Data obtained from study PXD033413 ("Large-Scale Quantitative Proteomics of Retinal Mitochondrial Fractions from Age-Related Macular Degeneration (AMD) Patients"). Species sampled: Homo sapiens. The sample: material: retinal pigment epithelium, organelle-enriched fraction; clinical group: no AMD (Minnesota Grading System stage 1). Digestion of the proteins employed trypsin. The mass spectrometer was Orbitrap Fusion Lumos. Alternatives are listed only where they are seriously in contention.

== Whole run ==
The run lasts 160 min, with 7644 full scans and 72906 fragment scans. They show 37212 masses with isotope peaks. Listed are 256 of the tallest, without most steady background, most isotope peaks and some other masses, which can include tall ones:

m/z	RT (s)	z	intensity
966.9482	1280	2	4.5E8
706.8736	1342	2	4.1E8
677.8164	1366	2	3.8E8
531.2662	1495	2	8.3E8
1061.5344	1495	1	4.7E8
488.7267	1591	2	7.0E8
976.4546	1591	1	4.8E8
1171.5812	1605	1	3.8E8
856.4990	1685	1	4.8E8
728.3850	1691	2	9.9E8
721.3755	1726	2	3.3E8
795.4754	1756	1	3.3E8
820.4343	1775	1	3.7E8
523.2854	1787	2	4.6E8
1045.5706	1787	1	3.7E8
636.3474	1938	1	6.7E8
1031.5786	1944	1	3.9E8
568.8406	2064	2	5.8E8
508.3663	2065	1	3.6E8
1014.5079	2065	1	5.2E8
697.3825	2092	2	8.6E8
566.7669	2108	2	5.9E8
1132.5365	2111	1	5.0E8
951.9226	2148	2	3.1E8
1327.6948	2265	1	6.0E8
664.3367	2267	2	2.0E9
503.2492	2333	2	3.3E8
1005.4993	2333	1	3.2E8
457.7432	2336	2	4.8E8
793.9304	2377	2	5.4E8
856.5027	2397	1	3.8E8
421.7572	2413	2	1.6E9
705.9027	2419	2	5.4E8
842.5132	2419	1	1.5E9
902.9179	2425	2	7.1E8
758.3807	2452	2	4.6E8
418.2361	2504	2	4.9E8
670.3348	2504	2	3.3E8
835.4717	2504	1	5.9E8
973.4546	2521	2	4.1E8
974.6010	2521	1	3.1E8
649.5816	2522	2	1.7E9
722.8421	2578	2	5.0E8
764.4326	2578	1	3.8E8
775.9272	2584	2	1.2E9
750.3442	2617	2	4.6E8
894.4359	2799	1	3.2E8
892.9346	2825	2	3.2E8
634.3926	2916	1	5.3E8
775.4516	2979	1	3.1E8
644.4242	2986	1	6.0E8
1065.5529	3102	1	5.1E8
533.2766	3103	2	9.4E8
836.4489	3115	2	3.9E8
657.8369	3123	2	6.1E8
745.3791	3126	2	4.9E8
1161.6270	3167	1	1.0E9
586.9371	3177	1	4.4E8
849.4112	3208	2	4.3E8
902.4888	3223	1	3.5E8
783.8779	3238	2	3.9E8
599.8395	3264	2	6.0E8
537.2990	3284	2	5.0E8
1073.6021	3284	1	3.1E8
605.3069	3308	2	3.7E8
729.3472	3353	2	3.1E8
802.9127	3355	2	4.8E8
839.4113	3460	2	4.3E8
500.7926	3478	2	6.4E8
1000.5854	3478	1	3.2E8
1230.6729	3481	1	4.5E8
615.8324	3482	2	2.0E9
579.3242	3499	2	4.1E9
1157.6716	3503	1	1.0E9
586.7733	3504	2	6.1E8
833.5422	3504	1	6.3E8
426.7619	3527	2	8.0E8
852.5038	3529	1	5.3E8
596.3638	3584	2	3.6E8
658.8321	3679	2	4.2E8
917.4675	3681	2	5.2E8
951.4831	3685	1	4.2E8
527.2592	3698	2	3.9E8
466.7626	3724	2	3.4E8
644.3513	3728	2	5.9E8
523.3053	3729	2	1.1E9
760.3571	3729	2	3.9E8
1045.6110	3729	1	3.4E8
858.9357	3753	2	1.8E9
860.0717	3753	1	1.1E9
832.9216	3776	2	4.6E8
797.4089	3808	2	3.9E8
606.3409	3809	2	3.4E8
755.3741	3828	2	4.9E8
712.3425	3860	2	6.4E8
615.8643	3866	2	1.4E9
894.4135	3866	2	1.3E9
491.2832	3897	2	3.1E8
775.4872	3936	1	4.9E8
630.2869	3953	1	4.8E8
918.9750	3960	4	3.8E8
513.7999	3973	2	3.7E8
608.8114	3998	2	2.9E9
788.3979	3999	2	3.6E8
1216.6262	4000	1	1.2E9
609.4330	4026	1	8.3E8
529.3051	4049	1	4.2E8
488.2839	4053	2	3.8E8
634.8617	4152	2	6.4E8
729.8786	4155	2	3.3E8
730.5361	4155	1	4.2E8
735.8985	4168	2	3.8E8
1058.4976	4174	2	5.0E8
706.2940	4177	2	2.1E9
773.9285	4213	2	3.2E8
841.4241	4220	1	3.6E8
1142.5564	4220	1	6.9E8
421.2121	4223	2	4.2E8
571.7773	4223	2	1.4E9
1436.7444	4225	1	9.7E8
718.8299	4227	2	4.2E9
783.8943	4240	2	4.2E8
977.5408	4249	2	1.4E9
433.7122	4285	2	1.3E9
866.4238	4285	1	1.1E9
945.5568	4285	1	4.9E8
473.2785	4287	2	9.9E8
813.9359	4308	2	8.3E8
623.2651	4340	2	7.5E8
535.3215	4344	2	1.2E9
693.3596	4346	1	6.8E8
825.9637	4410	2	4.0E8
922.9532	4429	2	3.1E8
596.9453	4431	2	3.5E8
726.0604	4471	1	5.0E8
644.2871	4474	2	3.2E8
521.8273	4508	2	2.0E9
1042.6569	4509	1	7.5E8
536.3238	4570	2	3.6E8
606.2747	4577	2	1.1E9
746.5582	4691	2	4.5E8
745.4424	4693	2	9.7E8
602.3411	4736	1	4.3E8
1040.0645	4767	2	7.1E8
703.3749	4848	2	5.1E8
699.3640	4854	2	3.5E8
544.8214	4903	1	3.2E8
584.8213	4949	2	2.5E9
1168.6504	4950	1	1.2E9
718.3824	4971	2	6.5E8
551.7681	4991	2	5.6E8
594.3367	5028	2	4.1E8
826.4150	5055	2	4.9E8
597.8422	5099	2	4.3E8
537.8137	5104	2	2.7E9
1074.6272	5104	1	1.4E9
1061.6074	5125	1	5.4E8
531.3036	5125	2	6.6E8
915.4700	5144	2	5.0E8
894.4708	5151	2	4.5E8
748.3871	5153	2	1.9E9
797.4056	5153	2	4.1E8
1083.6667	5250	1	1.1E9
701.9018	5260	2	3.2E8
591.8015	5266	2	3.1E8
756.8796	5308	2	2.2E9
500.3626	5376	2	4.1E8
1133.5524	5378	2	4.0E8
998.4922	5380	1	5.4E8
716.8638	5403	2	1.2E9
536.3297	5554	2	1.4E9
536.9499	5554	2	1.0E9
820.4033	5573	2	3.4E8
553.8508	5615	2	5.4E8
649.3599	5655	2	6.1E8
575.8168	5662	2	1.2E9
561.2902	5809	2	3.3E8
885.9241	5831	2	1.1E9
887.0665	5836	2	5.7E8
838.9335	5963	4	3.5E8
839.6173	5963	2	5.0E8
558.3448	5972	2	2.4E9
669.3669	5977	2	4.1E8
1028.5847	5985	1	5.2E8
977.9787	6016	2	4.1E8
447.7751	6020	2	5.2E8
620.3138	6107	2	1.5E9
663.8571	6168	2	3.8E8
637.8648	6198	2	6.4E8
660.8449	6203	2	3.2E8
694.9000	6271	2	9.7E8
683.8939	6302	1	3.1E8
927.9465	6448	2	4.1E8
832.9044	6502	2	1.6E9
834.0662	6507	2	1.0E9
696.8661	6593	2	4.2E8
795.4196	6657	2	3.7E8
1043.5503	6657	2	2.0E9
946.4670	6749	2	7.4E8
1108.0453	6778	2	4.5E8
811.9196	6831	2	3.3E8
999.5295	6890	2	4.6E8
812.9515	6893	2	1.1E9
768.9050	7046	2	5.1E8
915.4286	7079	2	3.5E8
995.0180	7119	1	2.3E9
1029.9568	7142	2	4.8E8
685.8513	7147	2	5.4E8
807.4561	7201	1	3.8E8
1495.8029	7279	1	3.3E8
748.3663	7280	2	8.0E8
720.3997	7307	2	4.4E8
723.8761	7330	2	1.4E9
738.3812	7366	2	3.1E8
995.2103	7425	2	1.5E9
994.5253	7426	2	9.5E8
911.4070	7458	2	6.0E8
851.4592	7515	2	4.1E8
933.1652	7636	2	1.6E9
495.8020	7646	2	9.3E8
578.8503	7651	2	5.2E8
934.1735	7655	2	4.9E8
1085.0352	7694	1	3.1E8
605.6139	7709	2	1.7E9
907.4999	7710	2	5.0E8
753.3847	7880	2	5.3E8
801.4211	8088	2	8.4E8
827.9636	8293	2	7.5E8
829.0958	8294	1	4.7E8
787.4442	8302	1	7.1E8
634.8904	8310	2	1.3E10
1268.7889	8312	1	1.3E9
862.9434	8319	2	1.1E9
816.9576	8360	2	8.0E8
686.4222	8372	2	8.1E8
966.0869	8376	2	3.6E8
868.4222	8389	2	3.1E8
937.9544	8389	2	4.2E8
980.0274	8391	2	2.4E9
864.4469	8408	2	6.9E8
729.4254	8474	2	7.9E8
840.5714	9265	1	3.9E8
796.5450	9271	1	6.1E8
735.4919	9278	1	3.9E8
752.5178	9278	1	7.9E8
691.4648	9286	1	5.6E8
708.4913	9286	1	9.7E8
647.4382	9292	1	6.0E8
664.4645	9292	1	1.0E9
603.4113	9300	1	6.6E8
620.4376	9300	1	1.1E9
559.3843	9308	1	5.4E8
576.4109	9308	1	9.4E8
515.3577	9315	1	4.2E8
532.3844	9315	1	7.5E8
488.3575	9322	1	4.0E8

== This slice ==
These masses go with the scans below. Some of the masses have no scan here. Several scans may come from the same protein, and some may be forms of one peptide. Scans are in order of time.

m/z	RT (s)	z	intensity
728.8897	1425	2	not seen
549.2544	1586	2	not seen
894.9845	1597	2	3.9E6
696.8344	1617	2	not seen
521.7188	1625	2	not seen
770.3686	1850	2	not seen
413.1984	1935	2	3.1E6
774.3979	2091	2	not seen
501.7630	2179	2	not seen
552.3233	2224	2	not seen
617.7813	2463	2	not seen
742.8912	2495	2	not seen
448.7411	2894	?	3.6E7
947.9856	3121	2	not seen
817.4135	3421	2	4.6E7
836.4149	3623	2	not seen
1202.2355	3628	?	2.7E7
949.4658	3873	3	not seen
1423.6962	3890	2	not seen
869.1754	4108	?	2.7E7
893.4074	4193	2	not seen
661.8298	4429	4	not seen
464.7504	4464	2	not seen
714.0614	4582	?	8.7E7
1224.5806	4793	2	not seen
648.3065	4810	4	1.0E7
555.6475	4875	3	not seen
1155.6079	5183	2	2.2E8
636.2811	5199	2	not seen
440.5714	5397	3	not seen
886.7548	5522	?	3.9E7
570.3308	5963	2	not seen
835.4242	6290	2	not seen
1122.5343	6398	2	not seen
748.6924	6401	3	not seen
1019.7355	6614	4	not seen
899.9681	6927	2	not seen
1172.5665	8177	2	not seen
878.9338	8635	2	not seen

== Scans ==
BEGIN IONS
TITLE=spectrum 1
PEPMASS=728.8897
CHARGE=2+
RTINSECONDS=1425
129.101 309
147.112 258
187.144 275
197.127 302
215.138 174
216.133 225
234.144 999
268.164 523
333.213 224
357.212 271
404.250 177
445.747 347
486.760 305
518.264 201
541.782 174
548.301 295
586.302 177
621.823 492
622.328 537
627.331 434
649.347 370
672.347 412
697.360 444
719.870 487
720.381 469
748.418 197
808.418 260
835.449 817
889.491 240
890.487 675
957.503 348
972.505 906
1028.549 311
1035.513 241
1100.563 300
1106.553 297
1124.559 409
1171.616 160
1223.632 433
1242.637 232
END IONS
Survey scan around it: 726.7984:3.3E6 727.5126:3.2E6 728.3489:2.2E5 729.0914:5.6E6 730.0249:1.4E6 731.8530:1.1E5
Best hit: ITAAQHSVTGSAVSK
Certainty: 0.99
Protein: Phosphatidylinositol-binding clathrin assembly protein (PICALM, Q13492)
Marked peaks: 129.101 -> y1-18, 147.112 -> y1, 187.144 -> a2, 197.127 -> b2-18, 215.138 -> b2, 216.133 -> y2-18, 234.144 -> y2, 268.164 -> b3-18, 333.213 -> y3, 357.212 -> b4, 404.250 -> y4, 486.760 -> y10^2, 518.264 -> b11-18^2, 541.782 -> y11-18^2, 548.301 -> y6, 586.302 -> y12^2, 621.823 -> y13^2, 622.328 -> b6, 649.347 -> y7, 672.347 -> y14^2, 720.381 -> parent-17^2, 748.418 -> y8, 835.449 -> y9, 972.505 -> y10, 1035.513 -> b11-18, 1100.563 -> y11, 1106.553 -> b12-18, 1124.559 -> b12, 1223.632 -> b13, 1242.637 -> y13

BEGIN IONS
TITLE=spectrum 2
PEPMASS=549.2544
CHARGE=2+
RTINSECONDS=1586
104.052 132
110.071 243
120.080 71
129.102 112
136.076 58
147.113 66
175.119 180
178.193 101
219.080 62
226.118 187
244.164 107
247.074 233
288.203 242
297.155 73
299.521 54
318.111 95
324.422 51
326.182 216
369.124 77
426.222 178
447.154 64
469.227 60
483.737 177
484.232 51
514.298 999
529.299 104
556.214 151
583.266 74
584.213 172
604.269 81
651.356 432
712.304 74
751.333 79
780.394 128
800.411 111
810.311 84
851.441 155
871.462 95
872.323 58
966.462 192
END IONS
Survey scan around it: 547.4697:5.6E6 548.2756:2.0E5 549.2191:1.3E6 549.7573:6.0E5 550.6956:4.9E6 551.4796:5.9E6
Best hit: MDAEHPELR
Certainty: 0.99
Protein: Secernin-1 (SCRN1, Q12765)
Marked peaks: 104.052 -> imm M, 110.071 -> imm H, 175.119 -> y1, 219.080 -> a2, 247.074 -> b2, 288.203 -> y2, 318.111 -> b3, 326.182 -> y5^2, 426.222 -> y7^2, 447.154 -> b4, 483.737 -> y8^2, 514.298 -> y4, 556.214 -> a5, 584.213 -> b5, 651.356 -> y5, 780.394 -> y6, 810.311 -> b7, 851.441 -> y7, 966.462 -> y8

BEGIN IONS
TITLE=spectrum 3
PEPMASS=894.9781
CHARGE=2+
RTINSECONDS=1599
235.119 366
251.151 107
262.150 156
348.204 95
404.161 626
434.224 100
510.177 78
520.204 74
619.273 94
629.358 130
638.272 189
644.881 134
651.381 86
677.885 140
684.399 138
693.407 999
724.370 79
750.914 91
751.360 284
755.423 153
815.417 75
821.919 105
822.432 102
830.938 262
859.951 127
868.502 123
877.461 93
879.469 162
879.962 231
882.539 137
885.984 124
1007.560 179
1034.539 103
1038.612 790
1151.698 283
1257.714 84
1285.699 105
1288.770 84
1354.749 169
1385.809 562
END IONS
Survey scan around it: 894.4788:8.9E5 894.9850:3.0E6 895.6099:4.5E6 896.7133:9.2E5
Best hit: KC(cam)DPHIGLLHR(me2)GTEK
Certainty: 0.85
Protein: NADH dehydrogenase [ubiquinone] iron-sulfur protein 2, mitochondrial (NDUFS2, O75306)
Marked peaks: 235.119 -> internal-PH, 251.151 -> internal-HI, 348.204 -> internal-PHI, 404.161 -> b3, 434.224 -> y4, 510.177 -> internal-C(cam)DPH, 638.272 -> b5, 644.881 -> y11^2, 684.399 -> y12-18^2, 693.407 -> y12^2, 750.914 -> y13^2, 751.360 -> b6, 755.423 -> y6, 821.919 -> b14^2, 822.432 -> y14-17^2, 830.938 -> y14^2, 868.502 -> y7, 885.984 -> parent-18^2, 1034.539 -> b9, 1038.612 -> y9, 1151.698 -> y10, 1288.770 -> y11, 1385.809 -> y12

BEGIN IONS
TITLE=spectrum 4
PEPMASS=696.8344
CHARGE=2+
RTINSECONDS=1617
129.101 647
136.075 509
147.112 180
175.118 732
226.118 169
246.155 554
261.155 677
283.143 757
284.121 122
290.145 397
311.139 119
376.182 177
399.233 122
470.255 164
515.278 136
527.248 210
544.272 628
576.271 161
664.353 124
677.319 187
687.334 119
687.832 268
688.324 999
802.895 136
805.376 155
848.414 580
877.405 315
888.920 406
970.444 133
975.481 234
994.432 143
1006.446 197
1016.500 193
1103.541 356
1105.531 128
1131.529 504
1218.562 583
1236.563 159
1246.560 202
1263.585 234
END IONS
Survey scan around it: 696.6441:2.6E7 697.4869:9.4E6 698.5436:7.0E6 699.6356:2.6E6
Best hit: RIEQHYFEDR
Certainty: 0.99
Protein: Metaxin-2 (MTX2, O75431)
Marked peaks: 136.075 -> imm Y, 175.118 -> y1, 290.145 -> y2, 399.233 -> b3, 664.353 -> b5, 687.832 -> parent-18^2, 688.324 -> parent-17^2, 994.432 -> y7, 1103.541 -> b8, 1218.562 -> b9, 1236.563 -> y9

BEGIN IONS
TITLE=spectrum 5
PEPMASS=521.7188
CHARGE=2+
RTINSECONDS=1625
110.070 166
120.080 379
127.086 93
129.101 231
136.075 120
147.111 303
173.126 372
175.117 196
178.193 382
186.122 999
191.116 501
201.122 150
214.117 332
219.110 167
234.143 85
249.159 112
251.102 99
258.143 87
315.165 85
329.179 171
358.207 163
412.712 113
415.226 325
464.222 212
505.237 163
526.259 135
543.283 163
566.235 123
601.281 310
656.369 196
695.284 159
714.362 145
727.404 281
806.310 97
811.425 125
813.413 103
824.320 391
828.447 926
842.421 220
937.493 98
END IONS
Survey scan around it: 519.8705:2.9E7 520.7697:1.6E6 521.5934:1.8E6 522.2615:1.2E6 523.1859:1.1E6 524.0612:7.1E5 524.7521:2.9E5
Best hit: AFEEC(cam)MQK
Certainty: 0.99
Protein: Ectonucleoside triphosphate diphosphohydrolase 3 (ENTPD3, O75355)
Marked peaks: 120.080 -> imm F, 129.101 -> y1-18, 147.111 -> y1, 191.116 -> a2, 219.110 -> b2, 258.143 -> y2-17, 566.235 -> y4, 695.284 -> y5, 806.310 -> y6-18, 824.320 -> y6

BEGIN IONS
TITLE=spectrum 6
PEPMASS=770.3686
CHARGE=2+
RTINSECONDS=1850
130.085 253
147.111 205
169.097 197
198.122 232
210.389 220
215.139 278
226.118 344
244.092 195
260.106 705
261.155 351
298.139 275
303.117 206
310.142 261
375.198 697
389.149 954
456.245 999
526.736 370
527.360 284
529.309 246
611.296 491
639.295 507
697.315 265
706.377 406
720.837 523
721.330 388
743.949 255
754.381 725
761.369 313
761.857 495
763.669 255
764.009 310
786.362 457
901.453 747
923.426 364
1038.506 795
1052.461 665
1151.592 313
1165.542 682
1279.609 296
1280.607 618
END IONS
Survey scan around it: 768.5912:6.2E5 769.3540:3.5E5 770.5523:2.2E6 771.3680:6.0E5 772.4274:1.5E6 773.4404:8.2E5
Best hit: VC(cam)EIHFHEINNK
Certainty: 0.99
Protein: RNA-binding protein Musashi homolog 1 (MSI1, O43347) (or a close relative)
Marked peaks: 130.085 -> y1-17, 147.111 -> y1, 260.106 -> b2, 261.155 -> y2, 375.198 -> y3, 389.149 -> b3, 526.736 -> b8^2, 611.296 -> a5, 639.295 -> b5, 697.315 -> b11^2, 720.837 -> y11^2, 754.381 -> y6, 761.369 -> parent-18^2, 761.857 -> parent-17^2, 786.362 -> b6, 901.453 -> y7, 923.426 -> b7, 1038.506 -> y8, 1052.461 -> b8, 1151.592 -> y9, 1165.542 -> b9

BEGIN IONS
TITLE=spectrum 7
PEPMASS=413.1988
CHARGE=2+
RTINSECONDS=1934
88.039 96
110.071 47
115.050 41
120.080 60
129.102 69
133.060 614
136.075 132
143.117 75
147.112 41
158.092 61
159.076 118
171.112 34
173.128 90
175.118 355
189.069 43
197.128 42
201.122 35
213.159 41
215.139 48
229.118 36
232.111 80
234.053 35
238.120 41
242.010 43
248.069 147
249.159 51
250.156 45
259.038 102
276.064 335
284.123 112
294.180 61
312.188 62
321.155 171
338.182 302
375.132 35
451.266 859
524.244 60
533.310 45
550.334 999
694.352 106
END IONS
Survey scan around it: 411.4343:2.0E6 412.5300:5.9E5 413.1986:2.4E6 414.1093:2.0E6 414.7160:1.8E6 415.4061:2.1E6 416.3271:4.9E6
Best hit: DC(cam)GKAFK
Certainty: 0.70
Protein: Zinc finger protein 707 (ZNF707, Q96C28) (or a close relative), if the peptide is right
Marked peaks: 88.039 -> a1, 120.080 -> imm F, 129.102 -> y1-18, 147.112 -> y1, 248.069 -> a2, 276.064 -> b2, 294.180 -> y2, 533.310 -> y5-17, 550.334 -> y5

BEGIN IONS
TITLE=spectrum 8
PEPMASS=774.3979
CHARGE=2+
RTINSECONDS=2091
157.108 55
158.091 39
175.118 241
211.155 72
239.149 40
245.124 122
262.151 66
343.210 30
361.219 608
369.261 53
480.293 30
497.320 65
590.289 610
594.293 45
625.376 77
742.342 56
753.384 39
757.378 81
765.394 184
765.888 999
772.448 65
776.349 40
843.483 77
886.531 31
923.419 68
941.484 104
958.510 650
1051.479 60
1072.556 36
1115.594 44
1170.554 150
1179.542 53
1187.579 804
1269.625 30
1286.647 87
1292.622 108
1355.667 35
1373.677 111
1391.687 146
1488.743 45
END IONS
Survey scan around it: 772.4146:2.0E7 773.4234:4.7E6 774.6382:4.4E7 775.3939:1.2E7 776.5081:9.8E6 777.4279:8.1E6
Best hit: RVLQQFADNDVSR
Certainty: 0.99
Protein: Peroxisomal multifunctional enzyme type 2 (HSD17B4, P51659)
Marked peaks: 157.108 -> y1-18, 158.091 -> y1-17, 175.118 -> y1, 239.149 -> b2-17, 245.124 -> y2-17, 262.151 -> y2, 343.210 -> y3-18, 361.219 -> y3, 369.261 -> b3, 480.293 -> b4-17, 497.320 -> b4, 590.289 -> y5, 594.293 -> b10^2, 625.376 -> b5, 765.394 -> parent-18^2, 765.888 -> parent-17^2, 772.448 -> b6, 776.349 -> y7, 843.483 -> b7, 923.419 -> y8, 941.484 -> b8-17, 958.510 -> b8, 1051.479 -> y9, 1072.556 -> b9, 1170.554 -> b10-17, 1179.542 -> y10, 1187.579 -> b10, 1269.625 -> b11-17, 1286.647 -> b11, 1292.622 -> y11, 1355.667 -> b12-18, 1373.677 -> b12, 1391.687 -> y12

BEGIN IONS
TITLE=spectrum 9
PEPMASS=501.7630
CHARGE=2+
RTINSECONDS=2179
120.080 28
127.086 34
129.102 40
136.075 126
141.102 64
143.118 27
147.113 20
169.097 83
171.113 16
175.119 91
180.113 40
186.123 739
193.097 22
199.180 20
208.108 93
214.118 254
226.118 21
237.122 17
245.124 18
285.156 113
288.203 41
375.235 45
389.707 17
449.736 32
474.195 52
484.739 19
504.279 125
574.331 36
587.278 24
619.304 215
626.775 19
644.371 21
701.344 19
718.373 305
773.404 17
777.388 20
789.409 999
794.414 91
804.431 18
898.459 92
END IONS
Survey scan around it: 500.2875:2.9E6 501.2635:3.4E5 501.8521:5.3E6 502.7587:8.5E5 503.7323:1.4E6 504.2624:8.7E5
Best hit: NVAVDELSR
Certainty: 0.99
Protein: Ribosyldihydronicotinamide dehydrogenase [quinone] (NQO2, P16083)
Marked peaks: 143.118 -> internal-VA-28, 171.113 -> internal-VA, 175.119 -> y1, 186.123 -> a2, 214.118 -> b2, 245.124 -> y2-17, 285.156 -> b3, 375.235 -> y3, 504.279 -> y4, 619.304 -> y5, 701.344 -> y6-17, 718.373 -> y6, 789.409 -> y7

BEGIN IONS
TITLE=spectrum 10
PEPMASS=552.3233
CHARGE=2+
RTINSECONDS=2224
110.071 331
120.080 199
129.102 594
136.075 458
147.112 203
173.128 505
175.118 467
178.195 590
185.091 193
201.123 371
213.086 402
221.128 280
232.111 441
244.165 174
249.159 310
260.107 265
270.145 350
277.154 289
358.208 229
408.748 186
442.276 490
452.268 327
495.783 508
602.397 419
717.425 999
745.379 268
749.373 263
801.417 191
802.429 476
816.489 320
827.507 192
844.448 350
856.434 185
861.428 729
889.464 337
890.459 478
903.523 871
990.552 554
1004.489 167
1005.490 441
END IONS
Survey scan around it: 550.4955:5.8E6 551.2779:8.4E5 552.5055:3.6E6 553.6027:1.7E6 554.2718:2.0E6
Best hit: LSSVDSVLKR
Certainty: 0.99
Protein: Nck-associated protein 1 (NCKAP1, Q9Y2A7)
Marked peaks: 173.128 -> a2, 175.118 -> y1, 201.123 -> b2, 270.145 -> b3-18, 408.748 -> y7^2, 452.268 -> y8^2, 495.783 -> y9^2, 602.397 -> y5, 717.425 -> y6, 816.489 -> y7, 903.523 -> y8, 990.552 -> y9

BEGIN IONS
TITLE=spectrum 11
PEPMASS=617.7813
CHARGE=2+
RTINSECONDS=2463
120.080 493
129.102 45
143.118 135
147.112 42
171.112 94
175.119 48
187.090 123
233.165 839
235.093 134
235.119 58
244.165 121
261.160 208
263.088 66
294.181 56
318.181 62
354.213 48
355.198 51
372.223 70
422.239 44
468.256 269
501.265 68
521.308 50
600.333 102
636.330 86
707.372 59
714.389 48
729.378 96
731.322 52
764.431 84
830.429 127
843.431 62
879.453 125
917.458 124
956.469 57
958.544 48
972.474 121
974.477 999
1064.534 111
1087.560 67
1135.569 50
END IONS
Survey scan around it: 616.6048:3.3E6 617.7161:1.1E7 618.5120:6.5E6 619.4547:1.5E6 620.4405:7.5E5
Best hit: MMEEFVPHSK
Certainty: 0.99
Protein: Nck-associated protein 1 (NCKAP1, Q9Y2A7)
Marked peaks: 120.080 -> imm F, 129.102 -> y1-18, 147.112 -> y1, 235.093 -> a2, 263.088 -> b2, 468.256 -> y4, 714.389 -> y6, 843.431 -> y7, 972.474 -> y8
Likely also present: VAGQDGSVVQFK/2 at m/z 617.82, with 171.112 -> b2, 294.181 -> y2, 422.239 -> y3, 521.308 -> y4, 764.431 -> y7, 879.453 -> y8, 1064.534 -> y10, 1135.569 -> y11

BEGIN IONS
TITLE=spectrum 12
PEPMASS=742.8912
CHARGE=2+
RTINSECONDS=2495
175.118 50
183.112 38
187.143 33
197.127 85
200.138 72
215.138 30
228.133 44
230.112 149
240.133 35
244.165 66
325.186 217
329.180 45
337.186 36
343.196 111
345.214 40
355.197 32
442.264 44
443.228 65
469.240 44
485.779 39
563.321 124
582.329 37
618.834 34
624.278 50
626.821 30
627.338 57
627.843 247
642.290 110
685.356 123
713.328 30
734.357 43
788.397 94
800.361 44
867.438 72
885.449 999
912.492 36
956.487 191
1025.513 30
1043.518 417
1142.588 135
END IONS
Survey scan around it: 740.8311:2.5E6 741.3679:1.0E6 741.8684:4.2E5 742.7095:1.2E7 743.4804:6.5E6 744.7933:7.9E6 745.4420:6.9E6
Best hit: ITQVSAPPAGSMTPK
Certainty: 0.99
Protein: PTB domain-containing engulfment adapter protein 1 (GULP1, Q9UBP9)
Marked peaks: 187.143 -> a2, 197.127 -> b2-18, 200.138 -> internal-QV-28, 215.138 -> b2, 228.133 -> internal-QV, 230.112 -> internal-TQ, 244.165 -> y2, 325.186 -> b3-18, 329.180 -> internal-TQV, 337.186 -> internal-APPA, 343.196 -> b3, 345.214 -> y3, 355.197 -> internal-VSAP, 442.264 -> b4, 443.228 -> y9^2, 582.329 -> b6-18, 626.821 -> y13-18^2, 788.397 -> y8, 867.438 -> y9-18, 885.449 -> y9, 956.487 -> y10, 1025.513 -> y11-18, 1043.518 -> y11, 1142.588 -> y12

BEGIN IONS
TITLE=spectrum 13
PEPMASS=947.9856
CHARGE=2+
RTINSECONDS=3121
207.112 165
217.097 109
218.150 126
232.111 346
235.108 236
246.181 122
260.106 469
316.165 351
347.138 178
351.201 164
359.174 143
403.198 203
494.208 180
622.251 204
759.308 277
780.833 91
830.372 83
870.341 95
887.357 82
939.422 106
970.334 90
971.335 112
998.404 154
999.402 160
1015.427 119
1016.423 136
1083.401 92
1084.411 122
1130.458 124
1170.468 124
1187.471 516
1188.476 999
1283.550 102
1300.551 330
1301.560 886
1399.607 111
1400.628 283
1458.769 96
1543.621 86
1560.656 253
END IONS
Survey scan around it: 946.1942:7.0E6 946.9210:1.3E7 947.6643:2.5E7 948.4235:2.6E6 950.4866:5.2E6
Best hit: VC(cam)SFGKQVVEKVETER
Certainty: 0.60
Protein: Transcriptional enhancer factor TEF-4 (TEAD2, Q15562), if the peptide is right
Marked peaks: 232.111 -> a2, 260.106 -> b2, 347.138 -> b3, 494.208 -> b4
Likely also present: FSVC(cam)VLGDQQHC(cam)DEAK/2 at m/z 946.91, with 218.150 -> y2, 235.108 -> b2, 622.251 -> y5, 759.308 -> y6, 1015.427 -> y8, 1130.458 -> y9, 1187.471 -> y10, 1300.551 -> y11

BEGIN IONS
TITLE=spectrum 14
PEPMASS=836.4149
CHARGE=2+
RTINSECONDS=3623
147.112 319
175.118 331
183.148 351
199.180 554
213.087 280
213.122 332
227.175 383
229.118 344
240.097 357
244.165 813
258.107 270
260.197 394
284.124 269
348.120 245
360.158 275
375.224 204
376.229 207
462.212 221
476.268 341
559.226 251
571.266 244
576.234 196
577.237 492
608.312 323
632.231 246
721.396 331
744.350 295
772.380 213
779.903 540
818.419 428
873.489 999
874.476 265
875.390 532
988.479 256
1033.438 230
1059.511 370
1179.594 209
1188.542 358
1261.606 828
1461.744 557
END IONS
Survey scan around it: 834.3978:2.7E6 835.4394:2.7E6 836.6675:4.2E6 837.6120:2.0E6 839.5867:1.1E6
Best hit: LLEQEALMEQQDPK
Certainty: 0.99
Protein: Formin-like protein 2 (FMNL2, Q96PY5)
Marked peaks: 147.112 -> y1, 199.180 -> a2, 227.175 -> b2, 244.165 -> y2, 744.350 -> y6, 875.390 -> y7, 988.479 -> y8, 1059.511 -> y9, 1188.542 -> y10

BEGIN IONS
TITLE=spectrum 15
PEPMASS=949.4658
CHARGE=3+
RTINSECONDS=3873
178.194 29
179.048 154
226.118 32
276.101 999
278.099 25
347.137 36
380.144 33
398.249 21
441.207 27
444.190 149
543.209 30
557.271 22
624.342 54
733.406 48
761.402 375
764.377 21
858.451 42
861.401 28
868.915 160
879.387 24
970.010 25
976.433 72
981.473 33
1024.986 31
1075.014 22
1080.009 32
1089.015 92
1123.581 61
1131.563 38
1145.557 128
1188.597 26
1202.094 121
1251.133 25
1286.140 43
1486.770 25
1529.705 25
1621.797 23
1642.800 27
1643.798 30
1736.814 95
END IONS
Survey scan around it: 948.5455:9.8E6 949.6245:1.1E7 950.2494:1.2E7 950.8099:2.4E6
Best hit: GLARPEHPPPAPTGQDDPQSQLLPAPC(cam)
Certainty: 0.99
Protein: Endosomal/lysosomal proton channel TMEM175 (TMEM175, Q9BSA9)
Marked peaks: 179.048 -> y1, 226.118 -> internal-PQ, 276.101 -> y2, 347.137 -> y3, 398.249 -> b4, 441.207 -> internal-PQSQ, 444.190 -> y4, 557.271 -> y5, 624.342 -> b6, 733.406 -> a7, 761.402 -> b7, 858.451 -> b8, 868.915 -> b17^2, 981.473 -> b19^2, 1024.986 -> b20^2, 1080.009 -> b21-18^2, 1089.015 -> b21^2, 1123.581 -> b11, 1145.557 -> b22^2, 1202.094 -> b23^2, 1286.140 -> b25^2, 1621.797 -> b16, 1736.814 -> b17

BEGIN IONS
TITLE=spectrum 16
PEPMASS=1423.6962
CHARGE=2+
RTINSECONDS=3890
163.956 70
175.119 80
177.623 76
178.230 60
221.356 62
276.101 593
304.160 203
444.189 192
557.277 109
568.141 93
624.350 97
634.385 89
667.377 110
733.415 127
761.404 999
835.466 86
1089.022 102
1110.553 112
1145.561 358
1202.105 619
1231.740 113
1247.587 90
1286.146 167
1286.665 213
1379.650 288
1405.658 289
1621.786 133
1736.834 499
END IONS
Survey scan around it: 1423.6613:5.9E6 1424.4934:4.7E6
Same neutral mass as scan 15, in a different charge state and at about the same time. The peaks in common include scan 15's b17, b21^2, b22^2, b23^2, b25^2, y2, y4 and y5.
Best hit: GLARPEHPPPAPTGQDDPQSQLLPAPC(cam)
Certainty: 0.90
Protein: Endosomal/lysosomal proton channel TMEM175 (TMEM175, Q9BSA9)
Marked peaks: 276.101 -> y2, 444.189 -> y4, 557.277 -> y5, 624.350 -> b6, 667.377 -> internal-PQSQLL, 761.404 -> b7, 1089.022 -> b21^2, 1110.553 -> y10, 1145.561 -> b22^2, 1202.105 -> b23^2, 1286.146 -> b25^2, 1621.786 -> b16, 1736.834 -> b17

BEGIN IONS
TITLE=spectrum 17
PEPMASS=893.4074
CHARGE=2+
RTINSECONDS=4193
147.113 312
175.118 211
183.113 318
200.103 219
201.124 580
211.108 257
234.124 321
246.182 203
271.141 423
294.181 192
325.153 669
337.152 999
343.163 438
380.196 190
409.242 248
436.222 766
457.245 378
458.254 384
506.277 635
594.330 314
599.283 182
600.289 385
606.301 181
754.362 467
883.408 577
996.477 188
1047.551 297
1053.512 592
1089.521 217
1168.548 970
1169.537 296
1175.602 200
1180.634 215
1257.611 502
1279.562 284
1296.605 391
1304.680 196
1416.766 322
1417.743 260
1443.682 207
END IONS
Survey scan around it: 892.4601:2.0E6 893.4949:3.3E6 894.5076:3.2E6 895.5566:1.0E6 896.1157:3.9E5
Best hit: EVNFQDGIDC(cam)GGAYIK
Certainty: 0.90
Protein: Calmegin (CLGN, O14967)
Marked peaks: 147.113 -> y1, 201.124 -> a2, 211.108 -> b2-18, 325.153 -> b3-18, 343.163 -> b3, 600.289 -> b5-18, 883.408 -> y8, 996.477 -> y9, 1053.512 -> y10, 1168.548 -> y11, 1279.562 -> y12-17, 1296.605 -> y12, 1443.682 -> y13

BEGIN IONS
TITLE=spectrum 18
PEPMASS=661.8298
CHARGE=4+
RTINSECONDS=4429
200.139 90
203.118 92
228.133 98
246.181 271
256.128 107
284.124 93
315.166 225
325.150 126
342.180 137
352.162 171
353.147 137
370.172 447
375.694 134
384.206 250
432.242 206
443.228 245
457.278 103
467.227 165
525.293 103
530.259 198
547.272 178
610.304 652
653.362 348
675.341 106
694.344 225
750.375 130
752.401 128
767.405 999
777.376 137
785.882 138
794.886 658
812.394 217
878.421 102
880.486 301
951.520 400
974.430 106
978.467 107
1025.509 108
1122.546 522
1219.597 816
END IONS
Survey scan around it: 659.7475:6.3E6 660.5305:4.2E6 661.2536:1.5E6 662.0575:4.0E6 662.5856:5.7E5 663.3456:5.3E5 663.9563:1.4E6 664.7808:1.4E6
Best hit: unassigned

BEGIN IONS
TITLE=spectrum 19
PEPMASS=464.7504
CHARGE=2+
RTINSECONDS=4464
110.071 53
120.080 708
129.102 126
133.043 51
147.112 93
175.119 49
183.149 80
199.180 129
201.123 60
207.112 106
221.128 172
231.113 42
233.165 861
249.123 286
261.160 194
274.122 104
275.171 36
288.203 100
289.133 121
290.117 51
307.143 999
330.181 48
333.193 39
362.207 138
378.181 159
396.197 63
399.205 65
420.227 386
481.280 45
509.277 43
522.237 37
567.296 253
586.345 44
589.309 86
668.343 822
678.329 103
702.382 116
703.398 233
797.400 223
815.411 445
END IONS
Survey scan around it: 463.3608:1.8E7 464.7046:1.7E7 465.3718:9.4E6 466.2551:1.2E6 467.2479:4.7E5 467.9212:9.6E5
Best hit: IFTFIC(cam)K
Certainty: 0.99
Protein: PTB domain-containing engulfment adapter protein 1 (GULP1, Q9UBP9)
Marked peaks: 120.080 -> imm F, 129.102 -> y1-18, 133.043 -> imm C(cam), 147.112 -> y1, 221.128 -> internal-FT-28, 231.113 -> internal-FT-18, 233.165 -> a2, 249.123 -> internal-FT, 261.160 -> b2, 274.122 -> internal-IC(cam), 289.133 -> y2-18, 290.117 -> y2-17, 307.143 -> y2, 362.207 -> b3, 399.205 -> y6-18^2, 420.227 -> y3, 481.280 -> a4, 509.277 -> b4, 522.237 -> internal-TFIC(cam), 567.296 -> y4, 668.343 -> y5, 797.400 -> y6-18, 815.411 -> y6

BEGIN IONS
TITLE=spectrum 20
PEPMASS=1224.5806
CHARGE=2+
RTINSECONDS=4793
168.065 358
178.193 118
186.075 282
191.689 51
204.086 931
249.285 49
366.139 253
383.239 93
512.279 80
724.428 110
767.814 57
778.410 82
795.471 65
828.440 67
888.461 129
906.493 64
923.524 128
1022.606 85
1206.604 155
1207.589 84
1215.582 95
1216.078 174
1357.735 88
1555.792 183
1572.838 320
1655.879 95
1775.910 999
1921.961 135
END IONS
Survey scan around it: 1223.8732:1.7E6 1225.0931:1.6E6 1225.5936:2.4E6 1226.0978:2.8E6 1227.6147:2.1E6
Best hit: none found

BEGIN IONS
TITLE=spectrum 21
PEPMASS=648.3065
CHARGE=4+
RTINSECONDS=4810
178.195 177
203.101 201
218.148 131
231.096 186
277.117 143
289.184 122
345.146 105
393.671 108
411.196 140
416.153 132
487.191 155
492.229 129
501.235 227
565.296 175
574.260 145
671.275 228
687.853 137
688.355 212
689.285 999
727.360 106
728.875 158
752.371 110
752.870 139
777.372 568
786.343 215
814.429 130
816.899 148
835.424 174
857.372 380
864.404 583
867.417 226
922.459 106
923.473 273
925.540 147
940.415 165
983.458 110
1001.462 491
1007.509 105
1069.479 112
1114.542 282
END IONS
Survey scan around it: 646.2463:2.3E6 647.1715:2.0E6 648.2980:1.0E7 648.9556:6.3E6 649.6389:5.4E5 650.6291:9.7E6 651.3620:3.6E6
Best hit: TTAHYDPATEEFIIHSPDFEAAK
Certainty: 0.99
Protein: Peroxisomal acyl-coenzyme A oxidase 3 (ACOX3, O15254)
Marked peaks: 203.101 -> b2, 218.148 -> y2, 231.096 -> internal-TE, 277.117 -> internal-EF, 289.184 -> y3, 345.146 -> b6^2, 393.671 -> b7^2, 411.196 -> b4, 416.153 -> internal-HYD, 487.191 -> internal-AHYD, 492.229 -> y9-18^2, 501.235 -> y9^2, 565.296 -> y5, 574.260 -> b5, 671.275 -> b6-18, 687.853 -> y12^2, 688.355 -> y12^2 M+1, 689.285 -> b6, 752.371 -> y13^2, 752.870 -> y13^2 M+1, 777.372 -> y7, 786.343 -> b7, 816.899 -> y14^2, 857.372 -> b8, 864.404 -> y8, 867.417 -> y15^2, 940.415 -> b9-18, 983.458 -> y9-18, 1001.462 -> y9, 1114.542 -> y10

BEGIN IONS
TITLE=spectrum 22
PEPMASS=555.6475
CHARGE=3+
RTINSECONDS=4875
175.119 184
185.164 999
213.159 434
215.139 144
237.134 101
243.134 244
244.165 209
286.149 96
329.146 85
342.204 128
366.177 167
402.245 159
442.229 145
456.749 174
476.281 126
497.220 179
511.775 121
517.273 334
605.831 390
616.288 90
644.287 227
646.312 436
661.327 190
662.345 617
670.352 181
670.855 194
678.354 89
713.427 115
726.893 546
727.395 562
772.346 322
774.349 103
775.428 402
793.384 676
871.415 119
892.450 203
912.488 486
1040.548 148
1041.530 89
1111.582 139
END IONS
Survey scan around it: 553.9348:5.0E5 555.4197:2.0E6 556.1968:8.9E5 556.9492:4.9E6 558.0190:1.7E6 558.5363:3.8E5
Best hit: LVLEVAQHLGESTVR(me)
Certainty: 0.25
Competing matches: LVLEVAQHLGE(me)STVR (0.15)
The doubt is over which residue is modified.
Protein: ATP synthase F(1) complex subunit beta, mitochondrial (ATP5F1B, P06576), if the peptide is right
Marked peaks (top candidate): 185.164 -> a2, 213.159 -> b2, 215.139 -> internal-LE-28, 243.134 -> internal-LE, 342.204 -> internal-VLE, 456.749 -> y8^2, 476.281 -> y4, 511.775 -> y9-18^2, 605.831 -> y11^2, 662.345 -> y6, 670.352 -> y12^2, 670.855 -> y12^2 M+1, 726.893 -> y13^2, 727.395 -> y13^2 M+1, 775.428 -> y7, 912.488 -> y8, 1040.548 -> y9, 1111.582 -> y10

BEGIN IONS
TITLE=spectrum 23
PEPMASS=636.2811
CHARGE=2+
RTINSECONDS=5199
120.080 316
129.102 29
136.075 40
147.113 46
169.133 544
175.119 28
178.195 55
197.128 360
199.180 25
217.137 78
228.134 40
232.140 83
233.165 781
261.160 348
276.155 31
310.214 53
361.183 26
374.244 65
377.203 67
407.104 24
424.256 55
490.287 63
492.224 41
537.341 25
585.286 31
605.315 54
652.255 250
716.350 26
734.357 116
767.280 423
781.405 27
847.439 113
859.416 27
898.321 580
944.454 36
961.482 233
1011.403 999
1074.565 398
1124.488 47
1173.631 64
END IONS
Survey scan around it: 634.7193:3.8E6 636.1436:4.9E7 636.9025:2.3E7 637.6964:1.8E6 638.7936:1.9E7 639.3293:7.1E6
Best hit: FILMDC(cam)MEGR
Certainty: 0.99
Protein: Ragulator complex protein LAMTOR2 (LAMTOR2, Q9Y2Q5)
Marked peaks: 120.080 -> imm F, 175.119 -> y1, 232.140 -> y2, 233.165 -> a2, 261.160 -> b2, 361.183 -> y3, 374.244 -> b3, 407.104 -> internal-MDC(cam), 492.224 -> y4, 652.255 -> y5, 767.280 -> y6, 898.321 -> y7, 1011.403 -> y8, 1124.488 -> y9
Likely also present: PVINIEDLTEK/2 at m/z 635.85, with 147.113 -> y1, 197.128 -> b2, 276.155 -> y2, 310.214 -> b3, 377.203 -> y3, 424.256 -> b4, 490.287 -> y4, 537.341 -> b5, 605.315 -> y5, 734.357 -> y6, 781.405 -> b7, 847.439 -> y7, 961.482 -> y8, 1074.565 -> y9, 1173.631 -> y10

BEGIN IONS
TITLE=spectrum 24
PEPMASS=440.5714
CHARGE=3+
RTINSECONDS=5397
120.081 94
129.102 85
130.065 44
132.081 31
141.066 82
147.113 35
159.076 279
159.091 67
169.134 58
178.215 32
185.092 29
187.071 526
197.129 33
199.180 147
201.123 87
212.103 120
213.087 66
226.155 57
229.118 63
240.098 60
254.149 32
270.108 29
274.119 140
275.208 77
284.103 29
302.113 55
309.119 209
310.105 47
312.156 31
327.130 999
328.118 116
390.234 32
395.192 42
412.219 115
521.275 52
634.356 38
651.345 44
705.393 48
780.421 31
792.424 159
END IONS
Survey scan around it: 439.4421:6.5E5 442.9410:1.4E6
Best hit: LIDWSALMDKK
Certainty: 0.99
Protein: Serine/threonine-protein kinase N2 (PKN2, Q16513)
Marked peaks: 129.102 -> y1-18, 147.113 -> y1, 159.091 -> imm W, 199.180 -> a2, 275.208 -> y2, 390.234 -> y3, 521.275 -> y4, 634.356 -> y5, 705.393 -> y6, 792.424 -> y7

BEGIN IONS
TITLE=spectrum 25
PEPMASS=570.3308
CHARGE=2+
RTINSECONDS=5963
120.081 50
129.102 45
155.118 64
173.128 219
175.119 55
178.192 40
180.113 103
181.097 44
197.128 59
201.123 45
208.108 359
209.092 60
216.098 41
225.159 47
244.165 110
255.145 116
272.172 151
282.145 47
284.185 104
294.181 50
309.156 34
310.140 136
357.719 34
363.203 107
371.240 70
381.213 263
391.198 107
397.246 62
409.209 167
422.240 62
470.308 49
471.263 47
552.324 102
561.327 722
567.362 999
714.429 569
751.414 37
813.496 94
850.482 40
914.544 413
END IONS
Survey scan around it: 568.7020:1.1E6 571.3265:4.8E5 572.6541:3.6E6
Best hit: no reliable match

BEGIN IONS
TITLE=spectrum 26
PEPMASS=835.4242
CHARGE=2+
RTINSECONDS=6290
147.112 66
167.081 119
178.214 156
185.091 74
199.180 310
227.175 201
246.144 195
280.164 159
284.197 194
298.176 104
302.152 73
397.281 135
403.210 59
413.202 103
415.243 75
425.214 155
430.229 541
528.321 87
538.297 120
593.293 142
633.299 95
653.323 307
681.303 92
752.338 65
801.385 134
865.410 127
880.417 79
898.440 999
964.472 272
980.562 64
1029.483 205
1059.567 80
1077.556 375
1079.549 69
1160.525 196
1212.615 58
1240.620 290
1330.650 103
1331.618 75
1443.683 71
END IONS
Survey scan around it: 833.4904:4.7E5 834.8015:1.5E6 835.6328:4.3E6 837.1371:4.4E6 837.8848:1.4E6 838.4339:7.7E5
Best hit: SLSHIDPDVLYPSLN
Certainty: 0.99
Protein: Alpha-1,3/1,6-mannosyltransferase ALG2 (ALG2, Q9H553)
Marked peaks: 246.144 -> y2, 280.164 -> internal-PSL-18, 298.176 -> internal-PSL, 413.202 -> y4-17, 425.214 -> b4, 430.229 -> y4, 538.297 -> b5, 593.293 -> y5, 653.323 -> b6, 865.410 -> b8, 964.472 -> b9, 1077.556 -> b10, 1240.620 -> b11

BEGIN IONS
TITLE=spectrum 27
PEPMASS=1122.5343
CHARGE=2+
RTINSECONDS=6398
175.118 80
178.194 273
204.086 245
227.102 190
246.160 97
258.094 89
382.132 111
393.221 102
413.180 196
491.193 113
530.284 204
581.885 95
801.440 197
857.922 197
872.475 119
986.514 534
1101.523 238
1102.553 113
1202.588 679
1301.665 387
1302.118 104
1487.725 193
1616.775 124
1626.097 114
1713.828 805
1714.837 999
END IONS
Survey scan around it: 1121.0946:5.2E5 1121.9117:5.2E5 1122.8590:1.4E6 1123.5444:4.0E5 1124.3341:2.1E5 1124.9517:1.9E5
Best hit: ADGSSLPEWVTDNAGTLHFAR
Certainty: 0.99
Protein: Inactive tyrosine-protein kinase 7 (PTK7, Q13308)
Marked peaks: 175.118 -> y1, 227.102 -> internal-PE, 246.160 -> y2, 393.221 -> y3, 413.180 -> internal-PEW, 530.284 -> y4, 801.440 -> y7, 872.475 -> y8, 986.514 -> y9, 1101.523 -> y10, 1202.588 -> y11, 1301.665 -> y12, 1487.725 -> y13, 1616.775 -> y14, 1713.828 -> y15, 1714.837 -> y15 M+1

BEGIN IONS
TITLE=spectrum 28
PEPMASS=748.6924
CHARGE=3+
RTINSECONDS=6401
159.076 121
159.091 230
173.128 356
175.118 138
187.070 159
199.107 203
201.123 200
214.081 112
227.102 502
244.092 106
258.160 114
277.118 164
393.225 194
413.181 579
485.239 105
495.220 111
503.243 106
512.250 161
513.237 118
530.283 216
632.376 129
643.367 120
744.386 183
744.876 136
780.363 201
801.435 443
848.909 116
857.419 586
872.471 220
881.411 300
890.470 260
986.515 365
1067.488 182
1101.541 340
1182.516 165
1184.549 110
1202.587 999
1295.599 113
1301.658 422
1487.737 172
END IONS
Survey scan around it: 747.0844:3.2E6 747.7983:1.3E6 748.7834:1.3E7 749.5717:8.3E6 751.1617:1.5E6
The same neutral mass as scan 27, in a different charge state and at about the same time. The peaks in common include that scan's y4, y7, y8, y9, y10, y11, y12 and y13.
Best hit: ADGSSLPEWVTDNAGTLHFAR
Certainty: 0.99
Protein: Inactive tyrosine-protein kinase 7 (PTK7, Q13308)
Marked peaks: 159.076 -> a2, 159.091 -> imm W, 175.118 -> y1, 187.070 -> b2, 199.107 -> internal-PE-28, 227.102 -> internal-PE, 244.092 -> b3, 393.225 -> y3, 413.181 -> internal-PEW, 512.250 -> internal-PEWV, 530.283 -> y4, 643.367 -> y5, 801.435 -> y7, 848.909 -> y15-17^2, 857.419 -> y15^2, 872.471 -> y8, 986.515 -> y9, 1101.541 -> y10, 1202.587 -> y11, 1301.658 -> y12, 1487.737 -> y13
Likely also present: SILDWTSFNQER/2 at m/z 748.36, with 201.123 -> b2, 780.363 -> y6, 881.411 -> y7, 1067.488 -> y8, 1182.516 -> y9, 1295.599 -> y10

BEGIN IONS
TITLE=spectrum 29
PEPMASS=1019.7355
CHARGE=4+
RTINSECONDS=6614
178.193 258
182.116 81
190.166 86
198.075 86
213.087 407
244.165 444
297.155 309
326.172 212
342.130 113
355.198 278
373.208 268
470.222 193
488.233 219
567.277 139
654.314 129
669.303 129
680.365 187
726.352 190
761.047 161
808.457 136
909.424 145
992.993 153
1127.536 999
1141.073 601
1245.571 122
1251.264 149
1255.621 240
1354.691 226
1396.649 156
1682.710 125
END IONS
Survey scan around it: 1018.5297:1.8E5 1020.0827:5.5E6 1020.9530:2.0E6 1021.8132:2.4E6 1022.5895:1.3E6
Best hit: IPDPSAVKPEDWDESEPAQIEDSSVVKPAGWLDDEPK
Certainty: 0.90
Protein: Calmegin (CLGN, O14967)
Marked peaks: 213.087 -> internal-PD, 244.165 -> y2, 297.155 -> internal-PAQ, 326.172 -> b3, 342.130 -> internal-PED, 355.198 -> y3-18, 373.208 -> y3, 470.222 -> y4-18, 488.233 -> y4, 567.277 -> internal-PDPSAV, 680.365 -> b7, 761.047 -> y21^3, 808.457 -> b8, 992.993 -> y18^2, 1127.536 -> y10, 1141.073 -> y21^2, 1255.621 -> y11, 1354.691 -> y12

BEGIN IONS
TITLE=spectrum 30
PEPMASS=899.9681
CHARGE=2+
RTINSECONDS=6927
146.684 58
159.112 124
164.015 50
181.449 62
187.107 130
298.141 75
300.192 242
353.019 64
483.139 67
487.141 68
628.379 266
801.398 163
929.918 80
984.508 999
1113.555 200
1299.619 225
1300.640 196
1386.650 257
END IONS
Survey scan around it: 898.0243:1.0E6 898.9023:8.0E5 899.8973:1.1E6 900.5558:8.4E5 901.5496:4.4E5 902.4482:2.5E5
Best hit: SVLLSWEPGSDGLSPVR
Certainty: 0.90
Protein: Protein sidekick-2 (SDK2, Q58EX2)
Marked peaks: 159.112 -> a2, 187.107 -> b2, 300.192 -> b3, 628.379 -> y6, 984.508 -> y10, 1113.555 -> y11, 1299.619 -> y12, 1386.650 -> y13

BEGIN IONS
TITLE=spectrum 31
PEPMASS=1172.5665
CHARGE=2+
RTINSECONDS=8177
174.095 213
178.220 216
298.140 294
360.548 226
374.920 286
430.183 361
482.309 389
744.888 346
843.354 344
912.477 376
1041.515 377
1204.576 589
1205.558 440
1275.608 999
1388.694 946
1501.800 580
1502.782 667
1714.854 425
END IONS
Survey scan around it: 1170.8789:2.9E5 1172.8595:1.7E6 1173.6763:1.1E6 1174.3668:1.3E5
Best hit: AMDPEAEVLLAYEMNGQPLPR
Certainty: 0.90
Protein: Sulfite oxidase, mitochondrial (SUOX, P51687)
Marked peaks: 298.140 -> internal-PEA, 482.309 -> y4, 843.354 -> b8, 912.477 -> y8, 1041.515 -> y9, 1204.576 -> y10, 1275.608 -> y11, 1388.694 -> y12, 1501.800 -> y13

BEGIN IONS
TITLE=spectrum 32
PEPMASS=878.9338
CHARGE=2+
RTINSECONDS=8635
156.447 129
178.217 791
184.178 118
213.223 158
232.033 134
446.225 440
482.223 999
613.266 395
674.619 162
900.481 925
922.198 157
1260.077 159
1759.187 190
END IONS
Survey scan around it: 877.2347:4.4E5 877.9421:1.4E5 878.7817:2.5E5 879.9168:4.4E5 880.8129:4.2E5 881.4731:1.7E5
Best hit: (pyro)-QLEAGMLMPPFIPDSK
Certainty: 0.90
Protein: Rhodopsin kinase GRK1 (GRK1, Q15835)
Marked peaks: 446.225 -> y4, 482.223 -> b5, 613.266 -> b6, 900.481 -> y8

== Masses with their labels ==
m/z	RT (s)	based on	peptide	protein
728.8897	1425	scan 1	ITAAQHSVTGSAVSK	PICALM
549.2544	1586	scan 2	MDAEHPELR	SCRN1
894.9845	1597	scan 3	KC(cam)DPHIGLLHR(me2)GTEK	NDUFS2
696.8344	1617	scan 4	RIEQHYFEDR	MTX2
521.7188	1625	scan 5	AFEEC(cam)MQK	ENTPD3
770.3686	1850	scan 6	VC(cam)EIHFHEINNK	MSI1 (or a close relative)
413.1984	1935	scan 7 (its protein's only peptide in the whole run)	DC(cam)GKAFK (uncertain)	ZNF707 (or a close relative), if the peptide is right (rests on one peptide)
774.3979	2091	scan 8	RVLQQFADNDVSR	HSD17B4
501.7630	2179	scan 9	NVAVDELSR	NQO2
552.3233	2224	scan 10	LSSVDSVLKR	NCKAP1
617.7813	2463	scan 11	MMEEFVPHSK	NCKAP1
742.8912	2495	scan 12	ITQVSAPPAGSMTPK	GULP1
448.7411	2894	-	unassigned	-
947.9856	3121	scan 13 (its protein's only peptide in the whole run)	VC(cam)SFGKQVVEKVETER (uncertain)	TEAD2, if the peptide is right (rests on one peptide)
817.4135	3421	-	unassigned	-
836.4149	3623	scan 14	LLEQEALMEQQDPK	FMNL2
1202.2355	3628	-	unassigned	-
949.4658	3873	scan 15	GLARPEHPPPAPTGQDDPQSQLLPAPC(cam)	TMEM175
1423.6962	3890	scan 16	GLARPEHPPPAPTGQDDPQSQLLPAPC(cam)	TMEM175
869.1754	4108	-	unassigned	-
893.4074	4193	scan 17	EVNFQDGIDC(cam)GGAYIK	CLGN
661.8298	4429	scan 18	unassigned	-
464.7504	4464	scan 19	IFTFIC(cam)K	GULP1
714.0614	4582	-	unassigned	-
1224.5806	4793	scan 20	unassigned	-
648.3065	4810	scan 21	TTAHYDPATEEFIIHSPDFEAAK	ACOX3
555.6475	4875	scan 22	LVLEVAQHLGESTVR(me) (only a guess)	ATP5F1B, if the peptide is right
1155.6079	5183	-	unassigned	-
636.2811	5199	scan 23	FILMDC(cam)MEGR	LAMTOR2
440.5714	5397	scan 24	LIDWSALMDKK	PKN2
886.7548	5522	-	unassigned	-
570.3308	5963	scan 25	unassigned	-
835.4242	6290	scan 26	SLSHIDPDVLYPSLN	ALG2
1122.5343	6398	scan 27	ADGSSLPEWVTDNAGTLHFAR	PTK7
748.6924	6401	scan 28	ADGSSLPEWVTDNAGTLHFAR	PTK7
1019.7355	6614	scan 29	IPDPSAVKPEDWDESEPAQIEDSSVVKPAGWLDDEPK	CLGN
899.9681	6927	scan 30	SVLLSWEPGSDGLSPVR	SDK2
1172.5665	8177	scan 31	AMDPEAEVLLAYEMNGQPLPR	SUOX
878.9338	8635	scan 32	(pyro)-QLEAGMLMPPFIPDSK	GRK1

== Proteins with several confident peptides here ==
- Scans 10 and 11: 2 peptides of Nck-associated protein 1 (NCKAP1, Q9Y2A7). These scans cover residues 192-201 and 897-906 of its 1128 residues.
- Scans 12 and 19: 2 peptides of PTB domain-containing engulfment adapter protein 1 (GULP1, Q9UBP9). These scans cover residues 110-116 and 196-210 of its 304 residues.
- Scans 17 and 29: 2 peptides of Calmegin (CLGN, O14967). These scans cover residues 142-157 and 284-320 of its 610 residues.